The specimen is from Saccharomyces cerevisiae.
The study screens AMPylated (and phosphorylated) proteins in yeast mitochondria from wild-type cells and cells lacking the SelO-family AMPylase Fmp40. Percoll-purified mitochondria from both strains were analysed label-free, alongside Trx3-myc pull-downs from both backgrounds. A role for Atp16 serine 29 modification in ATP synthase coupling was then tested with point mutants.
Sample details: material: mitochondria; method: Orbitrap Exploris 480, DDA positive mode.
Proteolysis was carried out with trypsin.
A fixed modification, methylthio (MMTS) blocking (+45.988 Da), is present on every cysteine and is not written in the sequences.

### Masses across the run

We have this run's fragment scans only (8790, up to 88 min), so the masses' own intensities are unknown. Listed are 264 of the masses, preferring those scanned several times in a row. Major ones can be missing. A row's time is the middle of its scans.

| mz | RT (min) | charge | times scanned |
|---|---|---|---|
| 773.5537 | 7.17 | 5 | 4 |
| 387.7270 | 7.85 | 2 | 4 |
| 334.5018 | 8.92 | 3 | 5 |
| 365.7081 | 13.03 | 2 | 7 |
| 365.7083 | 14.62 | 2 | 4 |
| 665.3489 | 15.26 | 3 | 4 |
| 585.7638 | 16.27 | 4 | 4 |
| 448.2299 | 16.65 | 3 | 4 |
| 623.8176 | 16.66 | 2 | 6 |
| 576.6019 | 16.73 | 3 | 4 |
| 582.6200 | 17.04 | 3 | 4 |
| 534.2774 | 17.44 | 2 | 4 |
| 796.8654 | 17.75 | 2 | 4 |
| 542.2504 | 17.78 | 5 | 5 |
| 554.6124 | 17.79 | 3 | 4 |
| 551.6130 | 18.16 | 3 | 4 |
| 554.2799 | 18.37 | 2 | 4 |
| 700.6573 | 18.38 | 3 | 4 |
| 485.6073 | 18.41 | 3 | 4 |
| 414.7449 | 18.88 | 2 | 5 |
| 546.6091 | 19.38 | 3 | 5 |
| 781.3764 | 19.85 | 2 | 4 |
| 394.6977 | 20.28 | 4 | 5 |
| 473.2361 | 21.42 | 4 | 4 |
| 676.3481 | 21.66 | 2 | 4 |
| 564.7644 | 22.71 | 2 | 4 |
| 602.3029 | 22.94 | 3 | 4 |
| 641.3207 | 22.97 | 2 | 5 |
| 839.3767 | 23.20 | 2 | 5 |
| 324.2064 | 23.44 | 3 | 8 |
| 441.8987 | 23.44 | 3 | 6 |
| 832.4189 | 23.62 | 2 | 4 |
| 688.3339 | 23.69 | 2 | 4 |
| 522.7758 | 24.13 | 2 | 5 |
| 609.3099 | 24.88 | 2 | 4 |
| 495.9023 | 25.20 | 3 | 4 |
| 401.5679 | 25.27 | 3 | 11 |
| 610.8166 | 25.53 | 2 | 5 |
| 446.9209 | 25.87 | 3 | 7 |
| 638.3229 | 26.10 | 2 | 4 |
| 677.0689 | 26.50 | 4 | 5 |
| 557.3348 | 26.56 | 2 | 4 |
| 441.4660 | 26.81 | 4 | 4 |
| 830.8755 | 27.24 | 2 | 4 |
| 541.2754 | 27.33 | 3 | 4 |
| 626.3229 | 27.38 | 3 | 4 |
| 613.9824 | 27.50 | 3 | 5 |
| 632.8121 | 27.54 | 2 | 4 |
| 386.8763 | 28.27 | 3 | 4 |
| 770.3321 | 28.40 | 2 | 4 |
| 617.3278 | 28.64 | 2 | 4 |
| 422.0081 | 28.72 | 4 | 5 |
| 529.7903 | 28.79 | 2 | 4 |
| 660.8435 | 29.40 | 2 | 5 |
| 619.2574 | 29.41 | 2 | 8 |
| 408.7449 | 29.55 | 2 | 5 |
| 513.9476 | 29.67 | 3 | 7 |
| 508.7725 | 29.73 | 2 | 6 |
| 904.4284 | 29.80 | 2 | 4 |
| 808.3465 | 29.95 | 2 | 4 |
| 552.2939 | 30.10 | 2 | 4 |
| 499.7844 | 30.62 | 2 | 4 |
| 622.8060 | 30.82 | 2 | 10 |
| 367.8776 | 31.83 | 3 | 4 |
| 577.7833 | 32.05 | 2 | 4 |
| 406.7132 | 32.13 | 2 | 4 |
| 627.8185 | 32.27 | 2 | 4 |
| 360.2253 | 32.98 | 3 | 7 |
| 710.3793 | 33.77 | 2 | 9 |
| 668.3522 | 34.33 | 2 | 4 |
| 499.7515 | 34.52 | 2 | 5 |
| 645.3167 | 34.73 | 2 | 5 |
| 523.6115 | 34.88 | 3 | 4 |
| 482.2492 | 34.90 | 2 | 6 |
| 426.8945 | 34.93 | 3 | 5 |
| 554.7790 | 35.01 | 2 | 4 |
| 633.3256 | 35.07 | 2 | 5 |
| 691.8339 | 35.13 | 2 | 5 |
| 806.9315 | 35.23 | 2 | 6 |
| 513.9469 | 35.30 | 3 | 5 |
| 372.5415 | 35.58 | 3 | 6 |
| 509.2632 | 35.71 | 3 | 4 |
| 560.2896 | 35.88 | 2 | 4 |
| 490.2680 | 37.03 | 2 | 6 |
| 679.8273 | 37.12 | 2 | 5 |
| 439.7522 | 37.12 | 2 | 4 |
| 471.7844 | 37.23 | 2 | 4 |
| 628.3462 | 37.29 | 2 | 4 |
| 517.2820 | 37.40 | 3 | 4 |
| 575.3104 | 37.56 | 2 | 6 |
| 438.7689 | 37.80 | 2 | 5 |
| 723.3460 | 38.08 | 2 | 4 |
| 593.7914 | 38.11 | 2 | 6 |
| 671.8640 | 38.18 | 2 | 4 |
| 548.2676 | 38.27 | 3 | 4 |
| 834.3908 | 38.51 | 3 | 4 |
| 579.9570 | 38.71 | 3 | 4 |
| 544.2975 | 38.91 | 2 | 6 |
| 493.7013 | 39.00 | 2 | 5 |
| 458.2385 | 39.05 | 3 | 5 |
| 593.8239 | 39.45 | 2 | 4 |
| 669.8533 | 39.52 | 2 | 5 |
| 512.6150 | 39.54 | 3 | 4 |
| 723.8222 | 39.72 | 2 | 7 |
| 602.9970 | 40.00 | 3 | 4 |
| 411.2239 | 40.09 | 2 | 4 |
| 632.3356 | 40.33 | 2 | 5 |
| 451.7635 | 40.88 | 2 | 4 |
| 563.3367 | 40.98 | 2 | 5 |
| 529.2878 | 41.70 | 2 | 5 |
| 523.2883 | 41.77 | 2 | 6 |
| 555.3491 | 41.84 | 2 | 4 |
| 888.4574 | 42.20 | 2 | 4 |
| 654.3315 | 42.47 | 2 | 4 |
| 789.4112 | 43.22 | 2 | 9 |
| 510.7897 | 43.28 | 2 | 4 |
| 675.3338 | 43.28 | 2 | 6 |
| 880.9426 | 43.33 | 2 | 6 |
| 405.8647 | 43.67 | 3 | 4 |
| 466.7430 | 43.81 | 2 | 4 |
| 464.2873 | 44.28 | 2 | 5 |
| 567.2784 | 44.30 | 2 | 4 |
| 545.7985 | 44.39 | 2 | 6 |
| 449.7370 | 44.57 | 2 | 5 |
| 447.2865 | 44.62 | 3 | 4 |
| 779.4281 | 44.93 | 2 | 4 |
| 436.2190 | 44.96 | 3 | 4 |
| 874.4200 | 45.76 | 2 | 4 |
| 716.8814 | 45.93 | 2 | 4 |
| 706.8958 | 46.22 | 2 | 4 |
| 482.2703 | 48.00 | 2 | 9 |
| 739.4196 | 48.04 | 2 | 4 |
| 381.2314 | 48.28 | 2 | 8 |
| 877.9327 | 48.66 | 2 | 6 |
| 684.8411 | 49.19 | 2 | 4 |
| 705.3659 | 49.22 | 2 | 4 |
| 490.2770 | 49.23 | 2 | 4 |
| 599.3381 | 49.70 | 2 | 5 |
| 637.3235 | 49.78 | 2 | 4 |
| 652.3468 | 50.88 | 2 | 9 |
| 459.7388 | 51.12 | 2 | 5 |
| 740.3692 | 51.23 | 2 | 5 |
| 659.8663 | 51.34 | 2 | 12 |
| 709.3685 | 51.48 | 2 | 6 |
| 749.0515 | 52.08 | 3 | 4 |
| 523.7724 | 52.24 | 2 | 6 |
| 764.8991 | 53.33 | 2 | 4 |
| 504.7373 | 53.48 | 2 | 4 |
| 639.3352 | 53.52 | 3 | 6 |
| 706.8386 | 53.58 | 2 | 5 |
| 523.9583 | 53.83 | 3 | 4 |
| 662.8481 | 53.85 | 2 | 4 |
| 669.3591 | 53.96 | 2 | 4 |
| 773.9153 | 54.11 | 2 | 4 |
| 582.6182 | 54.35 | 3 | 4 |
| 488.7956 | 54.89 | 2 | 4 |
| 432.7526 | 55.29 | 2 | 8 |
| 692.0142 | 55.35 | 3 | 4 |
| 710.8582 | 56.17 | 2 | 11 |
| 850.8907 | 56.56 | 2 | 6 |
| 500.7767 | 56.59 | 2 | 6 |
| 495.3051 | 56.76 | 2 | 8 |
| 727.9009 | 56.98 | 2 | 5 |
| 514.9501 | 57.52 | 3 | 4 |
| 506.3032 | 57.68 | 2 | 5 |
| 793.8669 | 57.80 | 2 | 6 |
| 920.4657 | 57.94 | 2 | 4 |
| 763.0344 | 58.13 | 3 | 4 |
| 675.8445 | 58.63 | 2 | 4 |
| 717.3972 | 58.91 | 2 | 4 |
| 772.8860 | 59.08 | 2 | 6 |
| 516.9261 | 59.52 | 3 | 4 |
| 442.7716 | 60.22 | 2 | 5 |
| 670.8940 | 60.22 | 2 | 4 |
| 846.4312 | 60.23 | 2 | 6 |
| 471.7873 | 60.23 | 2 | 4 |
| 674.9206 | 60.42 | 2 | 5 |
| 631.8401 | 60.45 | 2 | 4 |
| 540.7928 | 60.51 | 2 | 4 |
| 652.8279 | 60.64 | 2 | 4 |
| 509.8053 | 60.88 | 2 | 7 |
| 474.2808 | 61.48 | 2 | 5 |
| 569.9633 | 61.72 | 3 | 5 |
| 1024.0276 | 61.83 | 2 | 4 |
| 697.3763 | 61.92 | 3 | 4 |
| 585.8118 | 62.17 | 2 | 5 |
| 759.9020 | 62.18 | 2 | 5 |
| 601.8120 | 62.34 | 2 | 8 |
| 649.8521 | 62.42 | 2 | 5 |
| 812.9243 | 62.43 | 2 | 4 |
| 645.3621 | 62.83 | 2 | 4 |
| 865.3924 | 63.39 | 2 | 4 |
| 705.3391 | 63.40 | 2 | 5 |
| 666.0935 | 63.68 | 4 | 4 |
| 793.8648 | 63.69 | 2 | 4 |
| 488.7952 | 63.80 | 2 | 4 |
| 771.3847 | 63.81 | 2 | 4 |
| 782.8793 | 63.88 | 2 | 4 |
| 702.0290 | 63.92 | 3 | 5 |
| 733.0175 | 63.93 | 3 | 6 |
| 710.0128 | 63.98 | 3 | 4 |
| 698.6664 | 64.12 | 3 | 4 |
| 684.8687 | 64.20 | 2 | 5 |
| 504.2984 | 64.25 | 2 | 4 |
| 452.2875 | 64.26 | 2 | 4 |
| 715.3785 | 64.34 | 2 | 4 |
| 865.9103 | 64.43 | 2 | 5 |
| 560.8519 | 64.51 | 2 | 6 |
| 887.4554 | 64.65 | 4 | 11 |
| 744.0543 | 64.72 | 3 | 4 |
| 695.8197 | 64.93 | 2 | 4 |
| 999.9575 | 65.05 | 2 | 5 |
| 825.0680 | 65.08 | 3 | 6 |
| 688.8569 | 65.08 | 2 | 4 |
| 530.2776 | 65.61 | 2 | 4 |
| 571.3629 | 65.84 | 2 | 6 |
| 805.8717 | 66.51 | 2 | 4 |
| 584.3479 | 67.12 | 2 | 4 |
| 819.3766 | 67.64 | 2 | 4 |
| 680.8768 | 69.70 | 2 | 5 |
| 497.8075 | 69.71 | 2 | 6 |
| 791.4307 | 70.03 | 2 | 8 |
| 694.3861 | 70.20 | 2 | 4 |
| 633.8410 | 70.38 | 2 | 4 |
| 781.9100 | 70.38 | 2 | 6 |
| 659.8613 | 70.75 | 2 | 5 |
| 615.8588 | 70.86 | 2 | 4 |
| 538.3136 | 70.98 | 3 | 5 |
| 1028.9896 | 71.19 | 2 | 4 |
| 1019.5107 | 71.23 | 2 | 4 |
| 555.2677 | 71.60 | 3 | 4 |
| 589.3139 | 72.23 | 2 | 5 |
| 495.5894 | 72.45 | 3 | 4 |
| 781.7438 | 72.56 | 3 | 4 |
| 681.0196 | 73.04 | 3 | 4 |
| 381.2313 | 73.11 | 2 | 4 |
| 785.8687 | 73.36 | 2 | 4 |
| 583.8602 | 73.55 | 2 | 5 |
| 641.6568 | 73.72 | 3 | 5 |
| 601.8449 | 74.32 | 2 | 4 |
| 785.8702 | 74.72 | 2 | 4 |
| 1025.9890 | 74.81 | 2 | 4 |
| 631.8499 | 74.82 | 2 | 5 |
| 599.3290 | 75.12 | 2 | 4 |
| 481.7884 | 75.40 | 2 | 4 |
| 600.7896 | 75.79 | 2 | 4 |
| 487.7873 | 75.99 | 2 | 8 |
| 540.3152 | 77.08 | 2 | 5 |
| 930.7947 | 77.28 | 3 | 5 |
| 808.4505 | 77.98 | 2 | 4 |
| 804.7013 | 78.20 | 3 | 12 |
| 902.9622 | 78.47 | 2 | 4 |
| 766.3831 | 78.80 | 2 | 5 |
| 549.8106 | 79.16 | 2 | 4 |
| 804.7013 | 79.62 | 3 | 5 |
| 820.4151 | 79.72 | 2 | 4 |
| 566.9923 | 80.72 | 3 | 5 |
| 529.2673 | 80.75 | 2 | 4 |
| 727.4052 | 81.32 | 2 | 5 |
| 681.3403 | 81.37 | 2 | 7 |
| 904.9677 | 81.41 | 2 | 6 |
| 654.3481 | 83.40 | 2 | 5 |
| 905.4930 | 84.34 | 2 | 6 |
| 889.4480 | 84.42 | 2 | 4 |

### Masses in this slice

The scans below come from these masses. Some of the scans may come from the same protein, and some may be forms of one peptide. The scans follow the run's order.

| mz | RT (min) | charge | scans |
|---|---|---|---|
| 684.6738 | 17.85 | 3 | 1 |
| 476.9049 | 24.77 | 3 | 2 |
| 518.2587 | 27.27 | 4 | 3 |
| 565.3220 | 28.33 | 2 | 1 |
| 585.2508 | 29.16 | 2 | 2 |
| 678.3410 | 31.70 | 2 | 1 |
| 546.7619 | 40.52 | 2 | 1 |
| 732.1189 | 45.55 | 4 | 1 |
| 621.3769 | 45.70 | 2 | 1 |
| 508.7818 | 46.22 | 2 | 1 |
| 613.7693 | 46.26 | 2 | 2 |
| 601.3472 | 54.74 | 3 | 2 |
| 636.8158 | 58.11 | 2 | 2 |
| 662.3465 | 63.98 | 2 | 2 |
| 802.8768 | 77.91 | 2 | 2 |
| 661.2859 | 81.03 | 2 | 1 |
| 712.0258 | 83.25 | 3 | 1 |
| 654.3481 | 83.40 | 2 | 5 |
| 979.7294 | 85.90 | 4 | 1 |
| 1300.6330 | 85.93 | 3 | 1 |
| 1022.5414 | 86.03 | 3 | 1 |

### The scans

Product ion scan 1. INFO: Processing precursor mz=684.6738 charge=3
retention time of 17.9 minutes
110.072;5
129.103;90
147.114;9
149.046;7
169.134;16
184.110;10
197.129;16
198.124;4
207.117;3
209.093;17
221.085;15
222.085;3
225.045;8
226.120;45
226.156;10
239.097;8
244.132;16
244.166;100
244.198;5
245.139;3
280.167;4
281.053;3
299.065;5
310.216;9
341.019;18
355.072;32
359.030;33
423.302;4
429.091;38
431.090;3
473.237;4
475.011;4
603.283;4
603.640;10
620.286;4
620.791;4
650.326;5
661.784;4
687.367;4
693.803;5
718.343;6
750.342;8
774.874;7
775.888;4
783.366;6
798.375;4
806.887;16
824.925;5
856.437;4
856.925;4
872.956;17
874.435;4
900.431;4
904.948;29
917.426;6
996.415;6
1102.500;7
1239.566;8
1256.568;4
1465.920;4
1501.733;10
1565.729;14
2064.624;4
Peak labels: 147.114 (y1), 244.166 (y2), 473.237 (y4), 687.367 (y6), 917.426 (y8), 1102.500 (y10), 1239.566 (y11), 620.286 (y11^2), 693.803 (y12^2), 750.342 (y13^2), 806.887 (y14^2), 904.948 (y16^2), 244.132 (b2), 129.103 (y1-H2O), 226.156 (y2-H2O), 718.343 (y13-CH4SO^2), 798.375 (y14-NH3^2), 226.120 (b2-H2O), 310.216 (int PVI), 110.072 (Imm-H), 620.791 (y11^2 13C)
Peptide candidates:
#1 DKPVIIM[Oxidation]HGQDDTINDPK, probability 99%
Source protein: Monoglyceride lipase (YJU3, P28321)

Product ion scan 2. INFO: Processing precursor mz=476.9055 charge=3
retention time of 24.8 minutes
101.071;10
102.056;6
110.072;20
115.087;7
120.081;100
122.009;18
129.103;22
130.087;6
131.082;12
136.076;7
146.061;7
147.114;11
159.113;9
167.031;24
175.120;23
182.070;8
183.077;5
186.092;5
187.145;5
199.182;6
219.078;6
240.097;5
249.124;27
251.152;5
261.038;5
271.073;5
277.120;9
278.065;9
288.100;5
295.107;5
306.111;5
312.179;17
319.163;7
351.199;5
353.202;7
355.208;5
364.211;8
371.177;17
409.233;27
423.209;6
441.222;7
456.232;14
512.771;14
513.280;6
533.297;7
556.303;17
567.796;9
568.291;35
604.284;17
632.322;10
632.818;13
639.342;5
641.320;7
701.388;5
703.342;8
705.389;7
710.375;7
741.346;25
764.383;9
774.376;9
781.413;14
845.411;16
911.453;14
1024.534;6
Peak labels: 175.120 (y1), 312.179 (y2), 441.222 (y3), 604.284 (y4), 741.346 (y5), 371.177 (y5^2), 911.453 (y7), 456.232 (y7^2), 1024.534 (y8), 512.771 (y8^2), 641.320 (y10^2), 277.120 (b2), 423.209 (y3-H2O), 567.796 (y9-H2O^2), 568.291 (y9-NH3^2), 632.322 (y10-H2O^2), 249.124 (a2), 251.152 (int IH), 101.071 (Imm-Q), 102.056 (Imm-E), 110.072 (Imm-H), 120.081 (Imm-F), 136.076 (Imm-Y)
Peptide candidates:
#1 FEQLGIHYEHR, probability 99%
Source protein: Isocitrate dehydrogenase [NADP], mitochondrial (IDP1, P21954)

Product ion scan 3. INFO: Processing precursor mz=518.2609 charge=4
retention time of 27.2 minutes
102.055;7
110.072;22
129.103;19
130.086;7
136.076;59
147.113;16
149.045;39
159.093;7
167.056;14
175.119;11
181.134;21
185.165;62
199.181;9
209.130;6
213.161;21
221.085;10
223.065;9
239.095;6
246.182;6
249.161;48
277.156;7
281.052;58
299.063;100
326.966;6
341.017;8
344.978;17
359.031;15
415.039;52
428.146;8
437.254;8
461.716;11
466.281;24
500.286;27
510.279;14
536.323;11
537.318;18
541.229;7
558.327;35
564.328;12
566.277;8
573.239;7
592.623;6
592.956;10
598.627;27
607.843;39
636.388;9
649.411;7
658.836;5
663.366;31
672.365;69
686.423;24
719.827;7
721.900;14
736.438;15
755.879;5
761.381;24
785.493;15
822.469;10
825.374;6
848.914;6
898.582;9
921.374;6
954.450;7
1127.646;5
Peak labels: 175.119 (y1), 437.254 (y3), 536.323 (y4), 649.411 (y5), 736.438 (y6), 658.836 (y11^2), 755.879 (y13^2), 848.914 (y15^2), 566.277 (y15^3), 598.627 (y16^3), 277.156 (b2), 461.716 (b9-H2O^2), 249.161 (a2), 102.055 (Imm-E), 110.072 (Imm-H), 136.076 (Imm-Y)
Peptide candidates:
#1 YIPGEGHDAQEHSIVYVR, probability 90%
Source protein: Small ribosomal subunit protein uS12m (MRPS12, P53732)

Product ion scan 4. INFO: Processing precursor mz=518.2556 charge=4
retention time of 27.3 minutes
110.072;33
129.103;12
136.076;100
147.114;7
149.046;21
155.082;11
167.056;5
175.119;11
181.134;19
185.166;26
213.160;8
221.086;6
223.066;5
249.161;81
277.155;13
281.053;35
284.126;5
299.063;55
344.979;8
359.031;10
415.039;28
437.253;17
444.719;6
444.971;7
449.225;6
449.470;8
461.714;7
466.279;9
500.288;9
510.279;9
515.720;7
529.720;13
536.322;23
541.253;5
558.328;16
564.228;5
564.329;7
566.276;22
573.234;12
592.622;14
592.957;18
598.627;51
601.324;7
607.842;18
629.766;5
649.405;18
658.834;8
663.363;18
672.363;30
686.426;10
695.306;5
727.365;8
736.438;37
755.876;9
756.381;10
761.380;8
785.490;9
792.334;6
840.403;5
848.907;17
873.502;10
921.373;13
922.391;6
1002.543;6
The same precursor as scan 3 and at about the same time. Recurring here: that scan's y4, y5, y6, y11^2, y13^2, y15^2, y15^3 and y16^3.
Peak labels: 175.119 (y1), 437.253 (y3), 536.322 (y4), 649.405 (y5), 736.438 (y6), 873.502 (y7), 1002.543 (y8), 601.324 (y10^2), 658.834 (y11^2), 727.365 (y12^2), 755.876 (y13^2), 848.907 (y15^2), 566.276 (y15^3), 598.627 (y16^3), 277.155 (b2), 840.403 (y15-NH3^2), 461.714 (b9-H2O^2), 249.161 (a2), 155.082 (int PG), 185.166 (int IV-CO), 213.160 (int IV), 284.126 (int PGE), 110.072 (Imm-H), 136.076 (Imm-Y), 756.381 (y13^2 13C)
Peptide candidates:
#1 YIPGEGHDAQEHSIVYVR, probability 99%
Source protein: Small ribosomal subunit protein uS12m (MRPS12, P53732)

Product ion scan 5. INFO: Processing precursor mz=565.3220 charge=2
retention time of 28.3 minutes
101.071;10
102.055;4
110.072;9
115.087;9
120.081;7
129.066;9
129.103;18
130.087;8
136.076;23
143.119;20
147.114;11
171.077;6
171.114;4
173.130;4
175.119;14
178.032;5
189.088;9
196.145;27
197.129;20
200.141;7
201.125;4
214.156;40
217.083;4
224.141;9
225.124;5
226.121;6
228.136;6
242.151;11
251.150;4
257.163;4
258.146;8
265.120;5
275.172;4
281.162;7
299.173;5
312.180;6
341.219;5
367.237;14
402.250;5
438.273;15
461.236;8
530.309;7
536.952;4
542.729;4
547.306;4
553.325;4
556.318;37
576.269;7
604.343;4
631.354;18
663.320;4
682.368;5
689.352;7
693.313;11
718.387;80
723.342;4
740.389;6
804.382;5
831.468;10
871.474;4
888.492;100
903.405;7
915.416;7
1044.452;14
Peak labels: 175.119 (y1), 402.250 (y3), 530.309 (y4), 631.354 (y5), 718.387 (y6), 831.468 (y7), 888.492 (y8), 242.151 (b2), 299.173 (b3), 871.474 (y8-NH3), 224.141 (b2-H2O), 225.124 (b2-NH3), 281.162 (b3-H2O), 101.071 (a1), 214.156 (a2), 556.318 (parent-H2O^2), 143.119 (int IG-CO), 171.077 (int ST-H2O), 171.114 (int IG), 173.130 (int IS-CO), 189.088 (int ST), 200.141 (int NI-CO), 201.125 (int IS), 228.136 (int NI), 258.146 (int GIS)
Peptide candidates:
#1 QIGISTQNIR, probability 99%
Source protein: Phosphatidylinositol 4-kinase STT4 (STT4, P37297)

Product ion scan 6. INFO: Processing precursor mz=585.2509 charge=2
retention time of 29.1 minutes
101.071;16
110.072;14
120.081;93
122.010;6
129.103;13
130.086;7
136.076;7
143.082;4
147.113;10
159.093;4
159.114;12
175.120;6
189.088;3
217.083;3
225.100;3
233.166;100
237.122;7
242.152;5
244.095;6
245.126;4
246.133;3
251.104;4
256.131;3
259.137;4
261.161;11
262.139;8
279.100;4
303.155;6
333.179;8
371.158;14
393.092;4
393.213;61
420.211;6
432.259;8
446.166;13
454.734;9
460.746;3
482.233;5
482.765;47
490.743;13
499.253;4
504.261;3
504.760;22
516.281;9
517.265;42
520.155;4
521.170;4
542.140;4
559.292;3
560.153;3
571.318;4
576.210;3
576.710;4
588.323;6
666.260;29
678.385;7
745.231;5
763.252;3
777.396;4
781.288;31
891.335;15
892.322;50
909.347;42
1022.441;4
Peak labels: 147.113 (y1), 262.139 (y2), 333.179 (y3), 420.211 (y4), 517.265 (y5), 259.137 (y5^2), 666.260 (y6), 781.288 (y7), 909.347 (y8), 1022.441 (y9), 261.161 (b2), 129.103 (y1-H2O), 130.086 (y1-NH3), 499.253 (y5-H2O), 892.322 (y8-NH3), 446.166 (y8-H2O^2), 891.335 (b8-NH3), 233.166 (a2), 242.152 (int IQ), 244.095 (int QD), 256.131 (int PSA), 371.158 (int PSAD), 393.092 (int QDC), 101.071 (Imm-Q), 120.081 (Imm-F)
Peptide candidates:
#1 FIQDCPSADK, probability 99%
Source protein: Monoglyceride lipase (YJU3, P28321)

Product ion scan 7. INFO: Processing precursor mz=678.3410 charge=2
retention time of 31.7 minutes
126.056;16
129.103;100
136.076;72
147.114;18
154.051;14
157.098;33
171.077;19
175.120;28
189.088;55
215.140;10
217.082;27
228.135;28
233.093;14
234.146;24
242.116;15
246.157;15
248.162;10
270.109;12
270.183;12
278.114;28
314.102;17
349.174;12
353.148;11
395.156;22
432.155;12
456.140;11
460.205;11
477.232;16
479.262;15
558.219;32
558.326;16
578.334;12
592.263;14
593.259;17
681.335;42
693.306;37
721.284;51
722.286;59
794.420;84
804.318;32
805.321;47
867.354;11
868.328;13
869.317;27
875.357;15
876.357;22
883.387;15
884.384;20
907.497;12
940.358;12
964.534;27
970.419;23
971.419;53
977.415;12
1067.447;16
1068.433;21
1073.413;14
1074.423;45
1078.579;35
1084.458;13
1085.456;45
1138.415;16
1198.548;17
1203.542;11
Peak labels: 175.120 (y1), 681.335 (y5), 794.420 (y6), 907.497 (y7), 964.534 (y8), 1078.579 (y9), 278.114 (b2), 432.155 (b4-NH3), 136.076 (Imm-Y)
Peptide candidates:
#1 YNNGILTNYQR, probability 99%
Source protein: Small ribosomal subunit protein uS3m (VAR1, P02381)

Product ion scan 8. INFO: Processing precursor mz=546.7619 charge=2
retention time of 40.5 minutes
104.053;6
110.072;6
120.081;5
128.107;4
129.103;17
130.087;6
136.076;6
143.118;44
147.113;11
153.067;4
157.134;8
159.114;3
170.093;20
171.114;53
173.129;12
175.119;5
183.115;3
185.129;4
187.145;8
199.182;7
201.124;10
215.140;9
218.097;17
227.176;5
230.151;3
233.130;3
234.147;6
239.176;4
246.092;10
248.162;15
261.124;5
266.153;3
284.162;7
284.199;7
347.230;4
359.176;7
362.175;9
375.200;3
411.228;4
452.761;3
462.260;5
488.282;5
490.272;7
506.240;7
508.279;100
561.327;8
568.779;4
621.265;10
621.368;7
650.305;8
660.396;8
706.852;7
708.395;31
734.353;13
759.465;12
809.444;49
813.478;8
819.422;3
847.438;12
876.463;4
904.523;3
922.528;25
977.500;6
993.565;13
Peak labels: 147.113 (y1), 375.200 (y3), 506.240 (y4), 621.265 (y5), 734.353 (y6), 847.438 (y7), 246.092 (b2), 359.176 (b3), 129.103 (y1-H2O), 130.087 (y1-NH3), 218.097 (a2), 104.053 (Imm-M)
Peptide candidates:
#1 NMLLDMNNK, probability 90%
Source protein: Small ribosomal subunit protein uS3m (VAR1, P02381)
Probable second peptide in the scan: VALTSIPYTK (2+), giving 171.114 (b2), 248.162 (y2), 284.199 (b3), 411.228 (y3), 508.279 (y4), 621.368 (y5), 708.395 (y6), 809.444 (y7), 922.528 (y8), 993.565 (y9)

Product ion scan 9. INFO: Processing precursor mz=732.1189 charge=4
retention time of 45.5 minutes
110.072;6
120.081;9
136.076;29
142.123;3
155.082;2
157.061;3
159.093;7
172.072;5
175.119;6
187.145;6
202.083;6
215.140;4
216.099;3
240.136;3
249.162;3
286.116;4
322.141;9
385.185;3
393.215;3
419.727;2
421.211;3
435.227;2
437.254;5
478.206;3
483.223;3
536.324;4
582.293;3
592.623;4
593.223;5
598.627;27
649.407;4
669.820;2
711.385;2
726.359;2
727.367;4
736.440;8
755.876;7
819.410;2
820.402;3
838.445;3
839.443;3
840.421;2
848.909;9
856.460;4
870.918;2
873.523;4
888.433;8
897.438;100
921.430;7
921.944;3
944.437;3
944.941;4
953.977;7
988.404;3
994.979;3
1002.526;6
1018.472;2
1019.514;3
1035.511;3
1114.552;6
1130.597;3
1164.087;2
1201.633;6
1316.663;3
Compared with scan 3, this peptide measures about 855.43 Da heavier. Recurring here: scan 3's y1, y3, y4, y5, y6, y13^2, y15^2 and y16^3.
Peak labels: 175.119 (y1), 437.254 (y3), 536.324 (y4), 649.407 (y5), 736.440 (y6), 1002.526 (y8), 1130.597 (y9), 1201.633 (y10), 1316.663 (y11), 727.367 (y12^2), 755.876 (y13^2), 820.402 (y14^2), 848.909 (y15^2), 897.438 (y16^2), 598.627 (y16^3), 953.977 (y17^2), 1035.511 (y18^2), 1114.552 (y20^2), 1164.087 (y21^2), 215.140 (b2), 856.460 (b9), 1019.514 (b10), 888.433 (y16-H2O^2), 483.223 (b5-NH3), 582.293 (b6-NH3), 838.445 (b9-H2O), 839.443 (b9-NH3), 1018.472 (b20-NH3^2), 187.145 (a2), 155.082 (int PG), 172.072 (int NG), 216.099 (int TN), 286.116 (int NGN), 322.141 (int SAY), 385.185 (int NGNV), 421.211 (int VSAY), 435.227 (int SAYI), 478.206 (int PGEGH), 110.072 (Imm-H), 136.076 (Imm-Y)
Peptide candidates:
#1 LTNGNVVSAYIPGEGHDAQEHSIVYVR, probability 99%
Source protein: Small ribosomal subunit protein uS12m (MRPS12, P53732)

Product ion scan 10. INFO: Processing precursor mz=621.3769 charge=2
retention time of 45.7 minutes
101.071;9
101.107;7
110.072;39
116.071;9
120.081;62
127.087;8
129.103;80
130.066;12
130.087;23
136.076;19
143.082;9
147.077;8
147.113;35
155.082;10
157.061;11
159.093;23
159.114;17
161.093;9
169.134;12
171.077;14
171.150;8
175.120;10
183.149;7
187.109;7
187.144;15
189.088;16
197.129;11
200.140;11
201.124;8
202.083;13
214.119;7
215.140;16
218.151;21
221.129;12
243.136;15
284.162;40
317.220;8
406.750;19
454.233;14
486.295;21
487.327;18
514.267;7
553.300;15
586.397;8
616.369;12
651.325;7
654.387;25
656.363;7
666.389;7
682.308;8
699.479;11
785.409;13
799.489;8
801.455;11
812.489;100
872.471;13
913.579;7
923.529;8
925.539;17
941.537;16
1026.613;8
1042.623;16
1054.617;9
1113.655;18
Peak labels: 147.113 (y1), 218.151 (y2), 317.220 (y3), 487.327 (y5), 586.397 (y6), 699.479 (y7), 913.579 (y9), 1042.623 (y10), 1113.655 (y11), 200.140 (b2), 656.363 (b6), 925.539 (b9), 129.103 (y1-H2O), 130.087 (y1-NH3), 201.124 (y2-NH3), 101.107 (a1)
Peptide candidates:
#1 KAEDVLVGLVAK, probability 99%
Source protein: Phosphatidylinositol 4-kinase STT4 (STT4, P37297)

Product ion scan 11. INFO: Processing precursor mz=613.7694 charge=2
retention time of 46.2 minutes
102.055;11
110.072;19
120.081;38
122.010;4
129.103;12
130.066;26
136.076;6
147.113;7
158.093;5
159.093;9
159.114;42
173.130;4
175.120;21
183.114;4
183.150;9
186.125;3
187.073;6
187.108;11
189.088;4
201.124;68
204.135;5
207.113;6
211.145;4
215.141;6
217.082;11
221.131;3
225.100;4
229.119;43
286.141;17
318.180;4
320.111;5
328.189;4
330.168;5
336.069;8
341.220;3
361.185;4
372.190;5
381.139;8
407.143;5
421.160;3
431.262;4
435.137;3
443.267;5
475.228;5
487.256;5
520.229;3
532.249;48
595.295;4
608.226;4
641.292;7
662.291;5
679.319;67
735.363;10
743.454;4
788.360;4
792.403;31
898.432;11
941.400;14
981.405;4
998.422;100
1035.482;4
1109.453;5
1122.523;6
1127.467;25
Peak labels: 175.120 (y1), 361.185 (y3), 475.228 (y4), 532.249 (y5), 679.319 (y6), 792.403 (y7), 941.400 (y8), 998.422 (y9), 1127.467 (y10), 229.119 (b2), 286.141 (b3), 435.137 (b4), 158.093 (y1-NH3), 662.291 (y6-NH3), 1109.453 (y10-H2O), 201.124 (a2), 407.143 (a4), 187.073 (int EG), 318.180 (int LFG), 320.111 (int GCL), 336.069 (int EGC), 102.055 (Imm-E), 120.081 (Imm-F)
Peptide candidates:
#1 VEGCLFGNGER, probability 99%
Source protein: 2-isopropylmalate synthase (LEU4, P06208) (or a close relative)

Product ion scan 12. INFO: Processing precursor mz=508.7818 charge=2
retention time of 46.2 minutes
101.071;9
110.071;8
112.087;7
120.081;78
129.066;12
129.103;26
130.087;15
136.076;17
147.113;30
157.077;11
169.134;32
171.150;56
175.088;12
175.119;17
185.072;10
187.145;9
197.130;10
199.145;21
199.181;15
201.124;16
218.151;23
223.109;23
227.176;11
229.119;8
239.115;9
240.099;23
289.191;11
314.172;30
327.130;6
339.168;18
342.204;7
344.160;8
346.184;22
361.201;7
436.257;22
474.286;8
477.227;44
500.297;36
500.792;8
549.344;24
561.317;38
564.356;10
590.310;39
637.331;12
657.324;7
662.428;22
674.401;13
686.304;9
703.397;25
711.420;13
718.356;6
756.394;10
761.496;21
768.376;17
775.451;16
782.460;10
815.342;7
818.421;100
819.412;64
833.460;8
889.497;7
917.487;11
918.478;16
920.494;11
Peak labels: 175.119 (y1), 346.184 (y4), 477.227 (y5), 239.115 (y5^2), 590.310 (y6), 703.397 (y7), 818.421 (y8), 917.487 (y9), 199.145 (b2), 314.172 (b3), 171.150 (a2), 342.204 (int DLL), 112.087 (Imm-R-NH3)
Peptide candidates:
#1 VVDLLMGGGR, probability 99%
Source protein: Repressible alkaline phosphatase (PHO8, P11491)
Probable second peptide in the scan: QQVLLFAAK (2+), giving 147.113 (y1), 218.151 (y2), 436.257 (y4), 549.344 (y5), 662.428 (y6), 761.496 (y7)

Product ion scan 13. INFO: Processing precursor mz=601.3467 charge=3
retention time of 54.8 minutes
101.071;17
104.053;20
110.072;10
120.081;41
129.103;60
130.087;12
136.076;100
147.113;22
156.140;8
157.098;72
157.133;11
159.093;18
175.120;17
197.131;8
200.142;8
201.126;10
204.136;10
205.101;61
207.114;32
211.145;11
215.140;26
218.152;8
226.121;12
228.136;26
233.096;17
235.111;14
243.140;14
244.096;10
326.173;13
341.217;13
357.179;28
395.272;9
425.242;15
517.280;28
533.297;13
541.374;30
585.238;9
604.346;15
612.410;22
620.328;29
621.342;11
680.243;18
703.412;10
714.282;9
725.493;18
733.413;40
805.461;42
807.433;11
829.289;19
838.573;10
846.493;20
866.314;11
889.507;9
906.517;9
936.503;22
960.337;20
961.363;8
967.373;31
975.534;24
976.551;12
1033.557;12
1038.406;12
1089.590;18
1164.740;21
Peak labels: 147.113 (y1), 218.152 (y2), 541.374 (y5), 612.410 (y6), 725.493 (y7), 838.573 (y8), 1164.740 (y11), 233.096 (b2), 129.103 (y1-H2O), 130.087 (y1-NH3), 200.142 (y2-H2O), 201.126 (y2-NH3), 205.101 (a2), 101.071 (Imm-Q), 104.053 (Imm-M), 136.076 (Imm-Y)
Peptide candidates:
#1 TMYNKPTQIIAPLLAK, probability 99%
Source protein: Monoglyceride lipase (YJU3, P28321)

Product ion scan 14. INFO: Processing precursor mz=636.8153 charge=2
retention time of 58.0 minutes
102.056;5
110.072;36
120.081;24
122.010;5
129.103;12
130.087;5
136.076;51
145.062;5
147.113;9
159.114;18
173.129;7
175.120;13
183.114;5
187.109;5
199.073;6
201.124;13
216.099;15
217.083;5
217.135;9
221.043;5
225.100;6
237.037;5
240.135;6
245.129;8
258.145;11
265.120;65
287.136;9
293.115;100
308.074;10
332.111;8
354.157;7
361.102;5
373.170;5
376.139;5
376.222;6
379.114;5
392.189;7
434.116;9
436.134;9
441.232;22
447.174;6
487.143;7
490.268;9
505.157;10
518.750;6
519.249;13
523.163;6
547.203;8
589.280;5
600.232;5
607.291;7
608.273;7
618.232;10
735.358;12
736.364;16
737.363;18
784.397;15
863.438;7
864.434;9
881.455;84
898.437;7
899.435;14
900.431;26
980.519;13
Peak labels: 147.113 (y1), 376.222 (y3), 490.268 (y4), 784.397 (y6), 881.455 (y7), 441.232 (y7^2), 980.519 (y8), 293.115 (b2), 392.189 (b3), 129.103 (y1-H2O), 130.087 (y1-NH3), 258.145 (y2-NH3), 863.438 (y7-H2O), 864.434 (y7-NH3), 265.120 (a2), 216.099 (int NT), 217.135 (int PF-CO), 245.129 (int PF), 607.291 (int PFFNT), 102.056 (Imm-E), 120.081 (Imm-F), 136.076 (Imm-Y)
Peptide candidates:
#1 YEVPFFNTQK, probability 99%
Source protein: Vacuolar segregation protein 7 (VAC7, P53950)

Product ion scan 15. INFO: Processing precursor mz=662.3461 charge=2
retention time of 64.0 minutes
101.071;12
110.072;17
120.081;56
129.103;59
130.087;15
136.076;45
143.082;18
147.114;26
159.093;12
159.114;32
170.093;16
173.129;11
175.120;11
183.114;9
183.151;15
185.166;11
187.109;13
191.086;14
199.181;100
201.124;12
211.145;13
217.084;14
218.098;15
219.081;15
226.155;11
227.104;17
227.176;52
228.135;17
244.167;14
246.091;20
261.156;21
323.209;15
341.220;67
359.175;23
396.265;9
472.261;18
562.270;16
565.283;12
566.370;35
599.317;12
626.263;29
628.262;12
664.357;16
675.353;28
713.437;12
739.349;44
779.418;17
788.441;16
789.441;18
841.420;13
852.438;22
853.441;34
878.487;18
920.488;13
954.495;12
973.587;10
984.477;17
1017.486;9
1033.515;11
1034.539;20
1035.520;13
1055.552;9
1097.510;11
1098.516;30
Peak labels: 147.114 (y1), 261.156 (y2), 626.263 (y5), 739.349 (y6), 852.438 (y7), 1097.510 (y9), 227.176 (b2), 341.220 (b3), 472.261 (b4), 129.103 (y1-H2O), 130.087 (y1-NH3), 562.270 (y5-CH4SO), 675.353 (y6-CH4SO), 788.441 (y7-CH4SO), 1033.515 (y9-CH4SO), 323.209 (b3-H2O), 199.181 (a2), 359.175 (int LNM)
Peptide candidates:
#1 LLNMILSM[Oxidation]MNK, probability 60%
#2 LLNMILSMM[Oxidation]NK, probability 40%
Source protein: Small ribosomal subunit protein uS3m (VAR1, P02381)

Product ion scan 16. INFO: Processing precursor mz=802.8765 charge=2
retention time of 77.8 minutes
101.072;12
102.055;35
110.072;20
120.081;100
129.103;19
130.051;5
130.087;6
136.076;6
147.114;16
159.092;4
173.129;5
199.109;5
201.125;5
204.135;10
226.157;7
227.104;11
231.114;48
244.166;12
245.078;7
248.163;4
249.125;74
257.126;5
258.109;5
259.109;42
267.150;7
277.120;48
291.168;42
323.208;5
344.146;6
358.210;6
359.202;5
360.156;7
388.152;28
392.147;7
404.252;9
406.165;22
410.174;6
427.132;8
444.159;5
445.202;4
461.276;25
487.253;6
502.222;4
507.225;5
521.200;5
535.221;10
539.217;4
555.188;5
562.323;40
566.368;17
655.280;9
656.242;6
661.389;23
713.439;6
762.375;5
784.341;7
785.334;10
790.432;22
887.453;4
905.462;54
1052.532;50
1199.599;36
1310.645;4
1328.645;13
Peak labels: 147.114 (y1), 204.135 (y2), 291.168 (y3), 404.252 (y4), 461.276 (y5), 562.323 (y6), 661.389 (y7), 790.432 (y8), 905.462 (y9), 1052.532 (y10), 1199.599 (y11), 1328.645 (y12), 277.120 (b2), 406.165 (b3), 129.103 (y1-H2O), 130.087 (y1-NH3), 887.453 (y9-H2O), 1310.645 (y12-H2O), 259.109 (b2-H2O), 388.152 (b3-H2O), 535.221 (b4-H2O), 102.055 (a1), 249.125 (a2), 173.129 (int VT-CO), 201.125 (int VT), 245.078 (int DE), 344.146 (int DEV), 392.147 (int FDE), 410.174 (int FFD), 539.217 (int EFFD), 120.081 (Imm-F)
Peptide candidates:
#1 EFEFFDEVTGISGK, probability 99%
Source protein: Phosphatidylinositol 4-kinase STT4 (STT4, P37297)

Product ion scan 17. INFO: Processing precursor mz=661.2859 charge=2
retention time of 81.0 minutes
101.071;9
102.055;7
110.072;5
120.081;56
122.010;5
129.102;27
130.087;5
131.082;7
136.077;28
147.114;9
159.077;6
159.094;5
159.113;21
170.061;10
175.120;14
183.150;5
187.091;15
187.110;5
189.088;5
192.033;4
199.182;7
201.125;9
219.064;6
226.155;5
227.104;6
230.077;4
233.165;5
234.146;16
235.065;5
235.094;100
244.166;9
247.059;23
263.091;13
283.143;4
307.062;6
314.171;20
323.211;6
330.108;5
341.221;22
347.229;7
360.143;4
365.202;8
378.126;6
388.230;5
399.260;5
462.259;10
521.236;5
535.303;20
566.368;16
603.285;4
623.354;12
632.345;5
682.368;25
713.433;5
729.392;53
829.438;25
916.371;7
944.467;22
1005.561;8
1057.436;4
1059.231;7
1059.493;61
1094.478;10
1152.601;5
Peak labels: 175.120 (y1), 388.230 (y3), 535.303 (y4), 682.368 (y5), 829.438 (y6), 944.467 (y7), 1059.493 (y8), 263.091 (b2), 122.010 (a1), 235.094 (a2), 120.081 (Imm-F)
Peptide candidates:
#1 CIDDFFFNVR, probability 99%
Source protein: Phosphatidylinositol 4-kinase STT4 (STT4, P37297)

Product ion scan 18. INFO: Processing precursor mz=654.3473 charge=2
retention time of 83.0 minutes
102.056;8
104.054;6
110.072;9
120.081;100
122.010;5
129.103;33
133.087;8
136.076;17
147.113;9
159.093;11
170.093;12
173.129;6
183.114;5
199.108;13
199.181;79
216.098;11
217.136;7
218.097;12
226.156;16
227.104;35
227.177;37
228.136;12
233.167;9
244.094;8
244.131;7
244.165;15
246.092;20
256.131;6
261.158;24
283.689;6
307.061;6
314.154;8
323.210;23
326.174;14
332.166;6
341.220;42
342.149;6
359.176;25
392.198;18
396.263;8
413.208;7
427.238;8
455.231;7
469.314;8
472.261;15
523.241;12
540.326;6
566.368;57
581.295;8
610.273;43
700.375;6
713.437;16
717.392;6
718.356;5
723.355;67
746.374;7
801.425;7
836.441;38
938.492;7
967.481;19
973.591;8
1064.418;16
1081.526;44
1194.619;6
Peak labels: 147.113 (y1), 261.158 (y2), 392.198 (y3), 523.241 (y4), 610.273 (y5), 723.355 (y6), 836.441 (y7), 967.481 (y8), 1081.526 (y9), 1194.619 (y10), 227.177 (b2), 341.220 (b3), 472.261 (b4), 129.103 (y1-H2O), 244.131 (y2-NH3), 323.210 (b3-H2O), 455.231 (b4-NH3), 199.181 (a2), 218.097 (int NM-CO), 228.136 (int LN), 246.092 (int NM), 314.154 (int LSM-H2O), 332.166 (int LSM), 359.176 (int LNM), 104.054 (Imm-M)
Peptide candidates:
#1 LLNMILSMMNK, probability 99%
Source protein: Small ribosomal subunit protein uS3m (VAR1, P02381)

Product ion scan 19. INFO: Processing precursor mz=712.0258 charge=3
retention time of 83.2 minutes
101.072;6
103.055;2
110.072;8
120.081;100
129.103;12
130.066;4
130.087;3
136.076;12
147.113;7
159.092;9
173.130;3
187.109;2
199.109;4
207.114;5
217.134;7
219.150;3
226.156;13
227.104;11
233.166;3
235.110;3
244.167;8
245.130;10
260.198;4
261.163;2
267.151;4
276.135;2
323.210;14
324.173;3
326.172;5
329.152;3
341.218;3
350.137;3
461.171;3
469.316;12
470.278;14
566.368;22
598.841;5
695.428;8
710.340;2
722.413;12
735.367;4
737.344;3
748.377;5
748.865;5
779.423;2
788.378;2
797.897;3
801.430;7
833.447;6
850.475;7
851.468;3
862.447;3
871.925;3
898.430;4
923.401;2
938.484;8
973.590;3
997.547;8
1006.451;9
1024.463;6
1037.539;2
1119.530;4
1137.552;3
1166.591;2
Peak labels: 147.113 (y1), 260.198 (y2), 722.413 (y6), 850.475 (y7), 997.547 (y8), 737.344 (b6), 923.401 (b8), 1024.463 (b9), 1137.552 (b10), 129.103 (y1-H2O), 130.087 (y1-NH3), 833.447 (y7-NH3), 1006.451 (b9-H2O), 1119.530 (b10-H2O), 267.151 (a2), 233.166 (int LF-CO), 261.163 (int LF), 276.135 (int FQ), 350.137 (int SDF), 101.072 (Imm-Q), 110.072 (Imm-H), 120.081 (Imm-F)
Peptide candidates:
#1 FFASHFEGTLFQSDFLLK, probability 90%
Source protein: Phosphatidylinositol 4-kinase STT4 (STT4, P37297)

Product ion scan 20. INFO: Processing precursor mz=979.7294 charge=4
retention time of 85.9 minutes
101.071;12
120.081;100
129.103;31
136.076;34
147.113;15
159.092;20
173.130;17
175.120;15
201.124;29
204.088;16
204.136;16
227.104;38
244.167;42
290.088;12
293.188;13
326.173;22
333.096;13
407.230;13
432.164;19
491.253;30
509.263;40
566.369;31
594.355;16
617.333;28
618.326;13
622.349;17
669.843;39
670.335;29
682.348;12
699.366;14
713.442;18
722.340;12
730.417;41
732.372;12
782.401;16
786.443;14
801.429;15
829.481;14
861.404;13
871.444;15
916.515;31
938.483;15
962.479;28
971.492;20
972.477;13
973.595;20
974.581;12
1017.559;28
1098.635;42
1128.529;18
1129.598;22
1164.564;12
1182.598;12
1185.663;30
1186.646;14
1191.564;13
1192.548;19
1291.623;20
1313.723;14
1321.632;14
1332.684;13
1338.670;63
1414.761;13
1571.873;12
Peak labels: 175.120 (y1), 617.333 (y5), 730.417 (y6), 829.481 (y7), 916.515 (y8), 1017.559 (y9), 1332.684 (y12), 699.366 (b7), 682.348 (b7-NH3), 782.401 (b8-H2O), 101.071 (Imm-Q), 120.081 (Imm-F), 136.076 (Imm-Y)
Peptide candidates:
#1 TGNVDLVTVAM[Oxidation]NMYTQGVSPNLDFSDLTSVLDVVER, probability 35%
#2 TGNVDLVTVAMNM[Oxidation]YTQGVSPNLDFSDLTSVLDVVER, probability 25%
#3 other, probability 40%
Source protein: 2-isopropylmalate synthase (LEU4, P06208), if the peptide is right

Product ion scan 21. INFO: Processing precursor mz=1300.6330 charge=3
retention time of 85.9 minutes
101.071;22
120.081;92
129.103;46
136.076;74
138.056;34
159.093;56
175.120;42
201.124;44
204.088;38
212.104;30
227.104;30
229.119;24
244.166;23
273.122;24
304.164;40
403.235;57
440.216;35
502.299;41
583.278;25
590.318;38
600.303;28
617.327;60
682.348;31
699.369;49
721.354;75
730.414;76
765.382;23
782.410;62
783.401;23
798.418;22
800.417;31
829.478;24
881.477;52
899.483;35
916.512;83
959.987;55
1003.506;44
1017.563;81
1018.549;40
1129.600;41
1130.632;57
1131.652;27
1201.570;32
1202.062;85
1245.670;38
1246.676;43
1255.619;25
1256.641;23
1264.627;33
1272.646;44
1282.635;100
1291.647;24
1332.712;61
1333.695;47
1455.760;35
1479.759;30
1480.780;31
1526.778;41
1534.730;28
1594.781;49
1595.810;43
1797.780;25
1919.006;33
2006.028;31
Peak labels: 175.120 (y1), 304.164 (y2), 403.235 (y3), 502.299 (y4), 617.327 (y5), 730.414 (y6), 829.478 (y7), 916.512 (y8), 1017.563 (y9), 1130.632 (y10), 1245.670 (y11), 1332.712 (y12), 1479.759 (y13), 1594.781 (y14), 1919.006 (y17), 959.987 (y17^2), 2006.028 (y18), 1003.506 (y18^2), 273.122 (b3), 600.303 (b6), 699.369 (b7), 800.417 (b8), 899.483 (b9), 583.278 (b6-NH3), 682.348 (b7-NH3), 782.410 (b8-H2O), 783.401 (b8-NH3), 881.477 (b9-H2O), 201.124 (int VT), 212.104 (int PN), 229.119 (int DL), 440.216 (int PNLD), 101.071 (Imm-Q), 120.081 (Imm-F), 136.076 (Imm-Y), 1246.676 (y11 13C)
Peptide candidates:
#1 TGNVDLVTVAMNMYTQGVSPNLDFSDLTSVLDVVER, probability 90%
Source protein: 2-isopropylmalate synthase (LEU4, P06208)

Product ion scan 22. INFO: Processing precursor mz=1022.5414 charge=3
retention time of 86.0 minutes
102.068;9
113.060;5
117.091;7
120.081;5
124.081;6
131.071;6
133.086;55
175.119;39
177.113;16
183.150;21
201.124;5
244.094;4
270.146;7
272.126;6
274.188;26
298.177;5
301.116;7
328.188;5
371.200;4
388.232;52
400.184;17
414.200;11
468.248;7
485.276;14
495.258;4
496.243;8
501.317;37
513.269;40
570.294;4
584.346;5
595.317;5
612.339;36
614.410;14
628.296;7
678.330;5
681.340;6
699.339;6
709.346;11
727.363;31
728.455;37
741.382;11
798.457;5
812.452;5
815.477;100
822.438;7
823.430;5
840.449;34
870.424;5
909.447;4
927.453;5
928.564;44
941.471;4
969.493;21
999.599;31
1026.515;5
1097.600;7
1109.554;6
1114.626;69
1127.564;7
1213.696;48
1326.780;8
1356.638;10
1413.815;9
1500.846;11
Peak labels: 175.119 (y1), 274.188 (y2), 388.232 (y3), 501.317 (y4), 815.477 (y7), 928.564 (y8), 999.599 (y9), 1114.626 (y10), 1213.696 (y11), 1326.780 (y12), 1413.815 (y13), 1500.846 (y14), 272.126 (b3), 400.184 (b4), 513.269 (b5), 612.339 (b6), 727.363 (b7), 840.449 (b8), 969.493 (b9), 1026.515 (b10), 1127.564 (b11), 798.457 (y7-NH3), 1097.600 (y10-NH3), 495.258 (b5-H2O), 496.243 (b5-NH3), 595.317 (b6-NH3), 822.438 (b8-H2O), 823.430 (b8-NH3), 1109.554 (b11-H2O), 485.276 (a5), 584.346 (a6), 812.452 (a8), 201.124 (int IS), 244.094 (int DQ), 298.177 (int PIS), 301.116 (int GDQ), 328.188 (int IVD), 414.200 (int GDQI)
Peptide candidates:
#1 VGDQIVDIEGTGNGPISSLVDALSNLLNVR, probability 99%
Source protein: 2-isopropylmalate synthase (LEU4, P06208)

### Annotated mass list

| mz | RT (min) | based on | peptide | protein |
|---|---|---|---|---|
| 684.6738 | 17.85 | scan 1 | DKPVIIM[Oxidation]HGQDDTINDPK | YJU3 |
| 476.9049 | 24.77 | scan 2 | FEQLGIHYEHR | IDP1 |
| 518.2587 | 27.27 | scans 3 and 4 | YIPGEGHDAQEHSIVYVR | MRPS12 |
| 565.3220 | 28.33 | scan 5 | QIGISTQNIR | STT4 |
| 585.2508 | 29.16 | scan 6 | FIQDCPSADK | YJU3 |
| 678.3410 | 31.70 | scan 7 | YNNGILTNYQR | VAR1 |
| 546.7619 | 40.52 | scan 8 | NMLLDMNNK | VAR1 |
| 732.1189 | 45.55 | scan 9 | LTNGNVVSAYIPGEGHDAQEHSIVYVR | MRPS12 |
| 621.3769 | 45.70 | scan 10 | KAEDVLVGLVAK | STT4 |
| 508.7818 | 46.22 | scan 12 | VVDLLMGGGR | PHO8 |
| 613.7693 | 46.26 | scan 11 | VEGCLFGNGER | LEU4 (or a close relative) |
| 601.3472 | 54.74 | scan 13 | TMYNKPTQIIAPLLAK | YJU3 |
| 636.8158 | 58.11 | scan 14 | YEVPFFNTQK | VAC7 |
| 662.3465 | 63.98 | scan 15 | LLNMILSM[Oxidation]MNK (site uncertain) | VAR1 |
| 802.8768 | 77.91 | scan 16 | EFEFFDEVTGISGK | STT4 |
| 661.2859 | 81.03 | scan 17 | CIDDFFFNVR | STT4 |
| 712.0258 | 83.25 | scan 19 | FFASHFEGTLFQSDFLLK | STT4 |
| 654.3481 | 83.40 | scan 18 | LLNMILSMMNK | VAR1 |
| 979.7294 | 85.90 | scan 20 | TGNVDLVTVAM[Oxidation]NMYTQGVSPNLDFSDLTSVLDVVER (only a guess) | LEU4, if the peptide is right |
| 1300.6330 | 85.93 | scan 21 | TGNVDLVTVAMNMYTQGVSPNLDFSDLTSVLDVVER | LEU4 |
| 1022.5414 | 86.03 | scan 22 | VGDQIVDIEGTGNGPISSLVDALSNLLNVR | LEU4 |

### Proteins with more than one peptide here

- Scans 1, 6 and 13: 3 peptides of Monoglyceride lipase (YJU3, P28321). These scans cover residues 158-173, 240-257 and 262-271 of its 313 residues.
- Scans 3, 4 and 9: 2 peptides of Small ribosomal subunit protein uS12m (MRPS12, P53732). These scans cover residues 85-111 of its 153 residues.
- Scans 5, 10, 16, 17 and 19: 5 peptides of Phosphatidylinositol 4-kinase STT4 (STT4, P37297). These scans cover residues 290-299, 1053-1062, 1198-1215, 1381-1392 and 1546-1559 of its 1900 residues.
- Scans 7, 8, 15 and 18: 3 peptides of Small ribosomal subunit protein uS3m (VAR1, P02381). These scans cover residues 5-15, 40-48 and 232-242 of its 398 residues.
- Scans 11, 21 and 22: 3 peptides of 2-isopropylmalate synthase (LEU4, P06208). These scans cover residues 298-344 and 503-532 of its 619 residues. 1 of the peptides could also come from a close relative. Scan 20 may belong here too.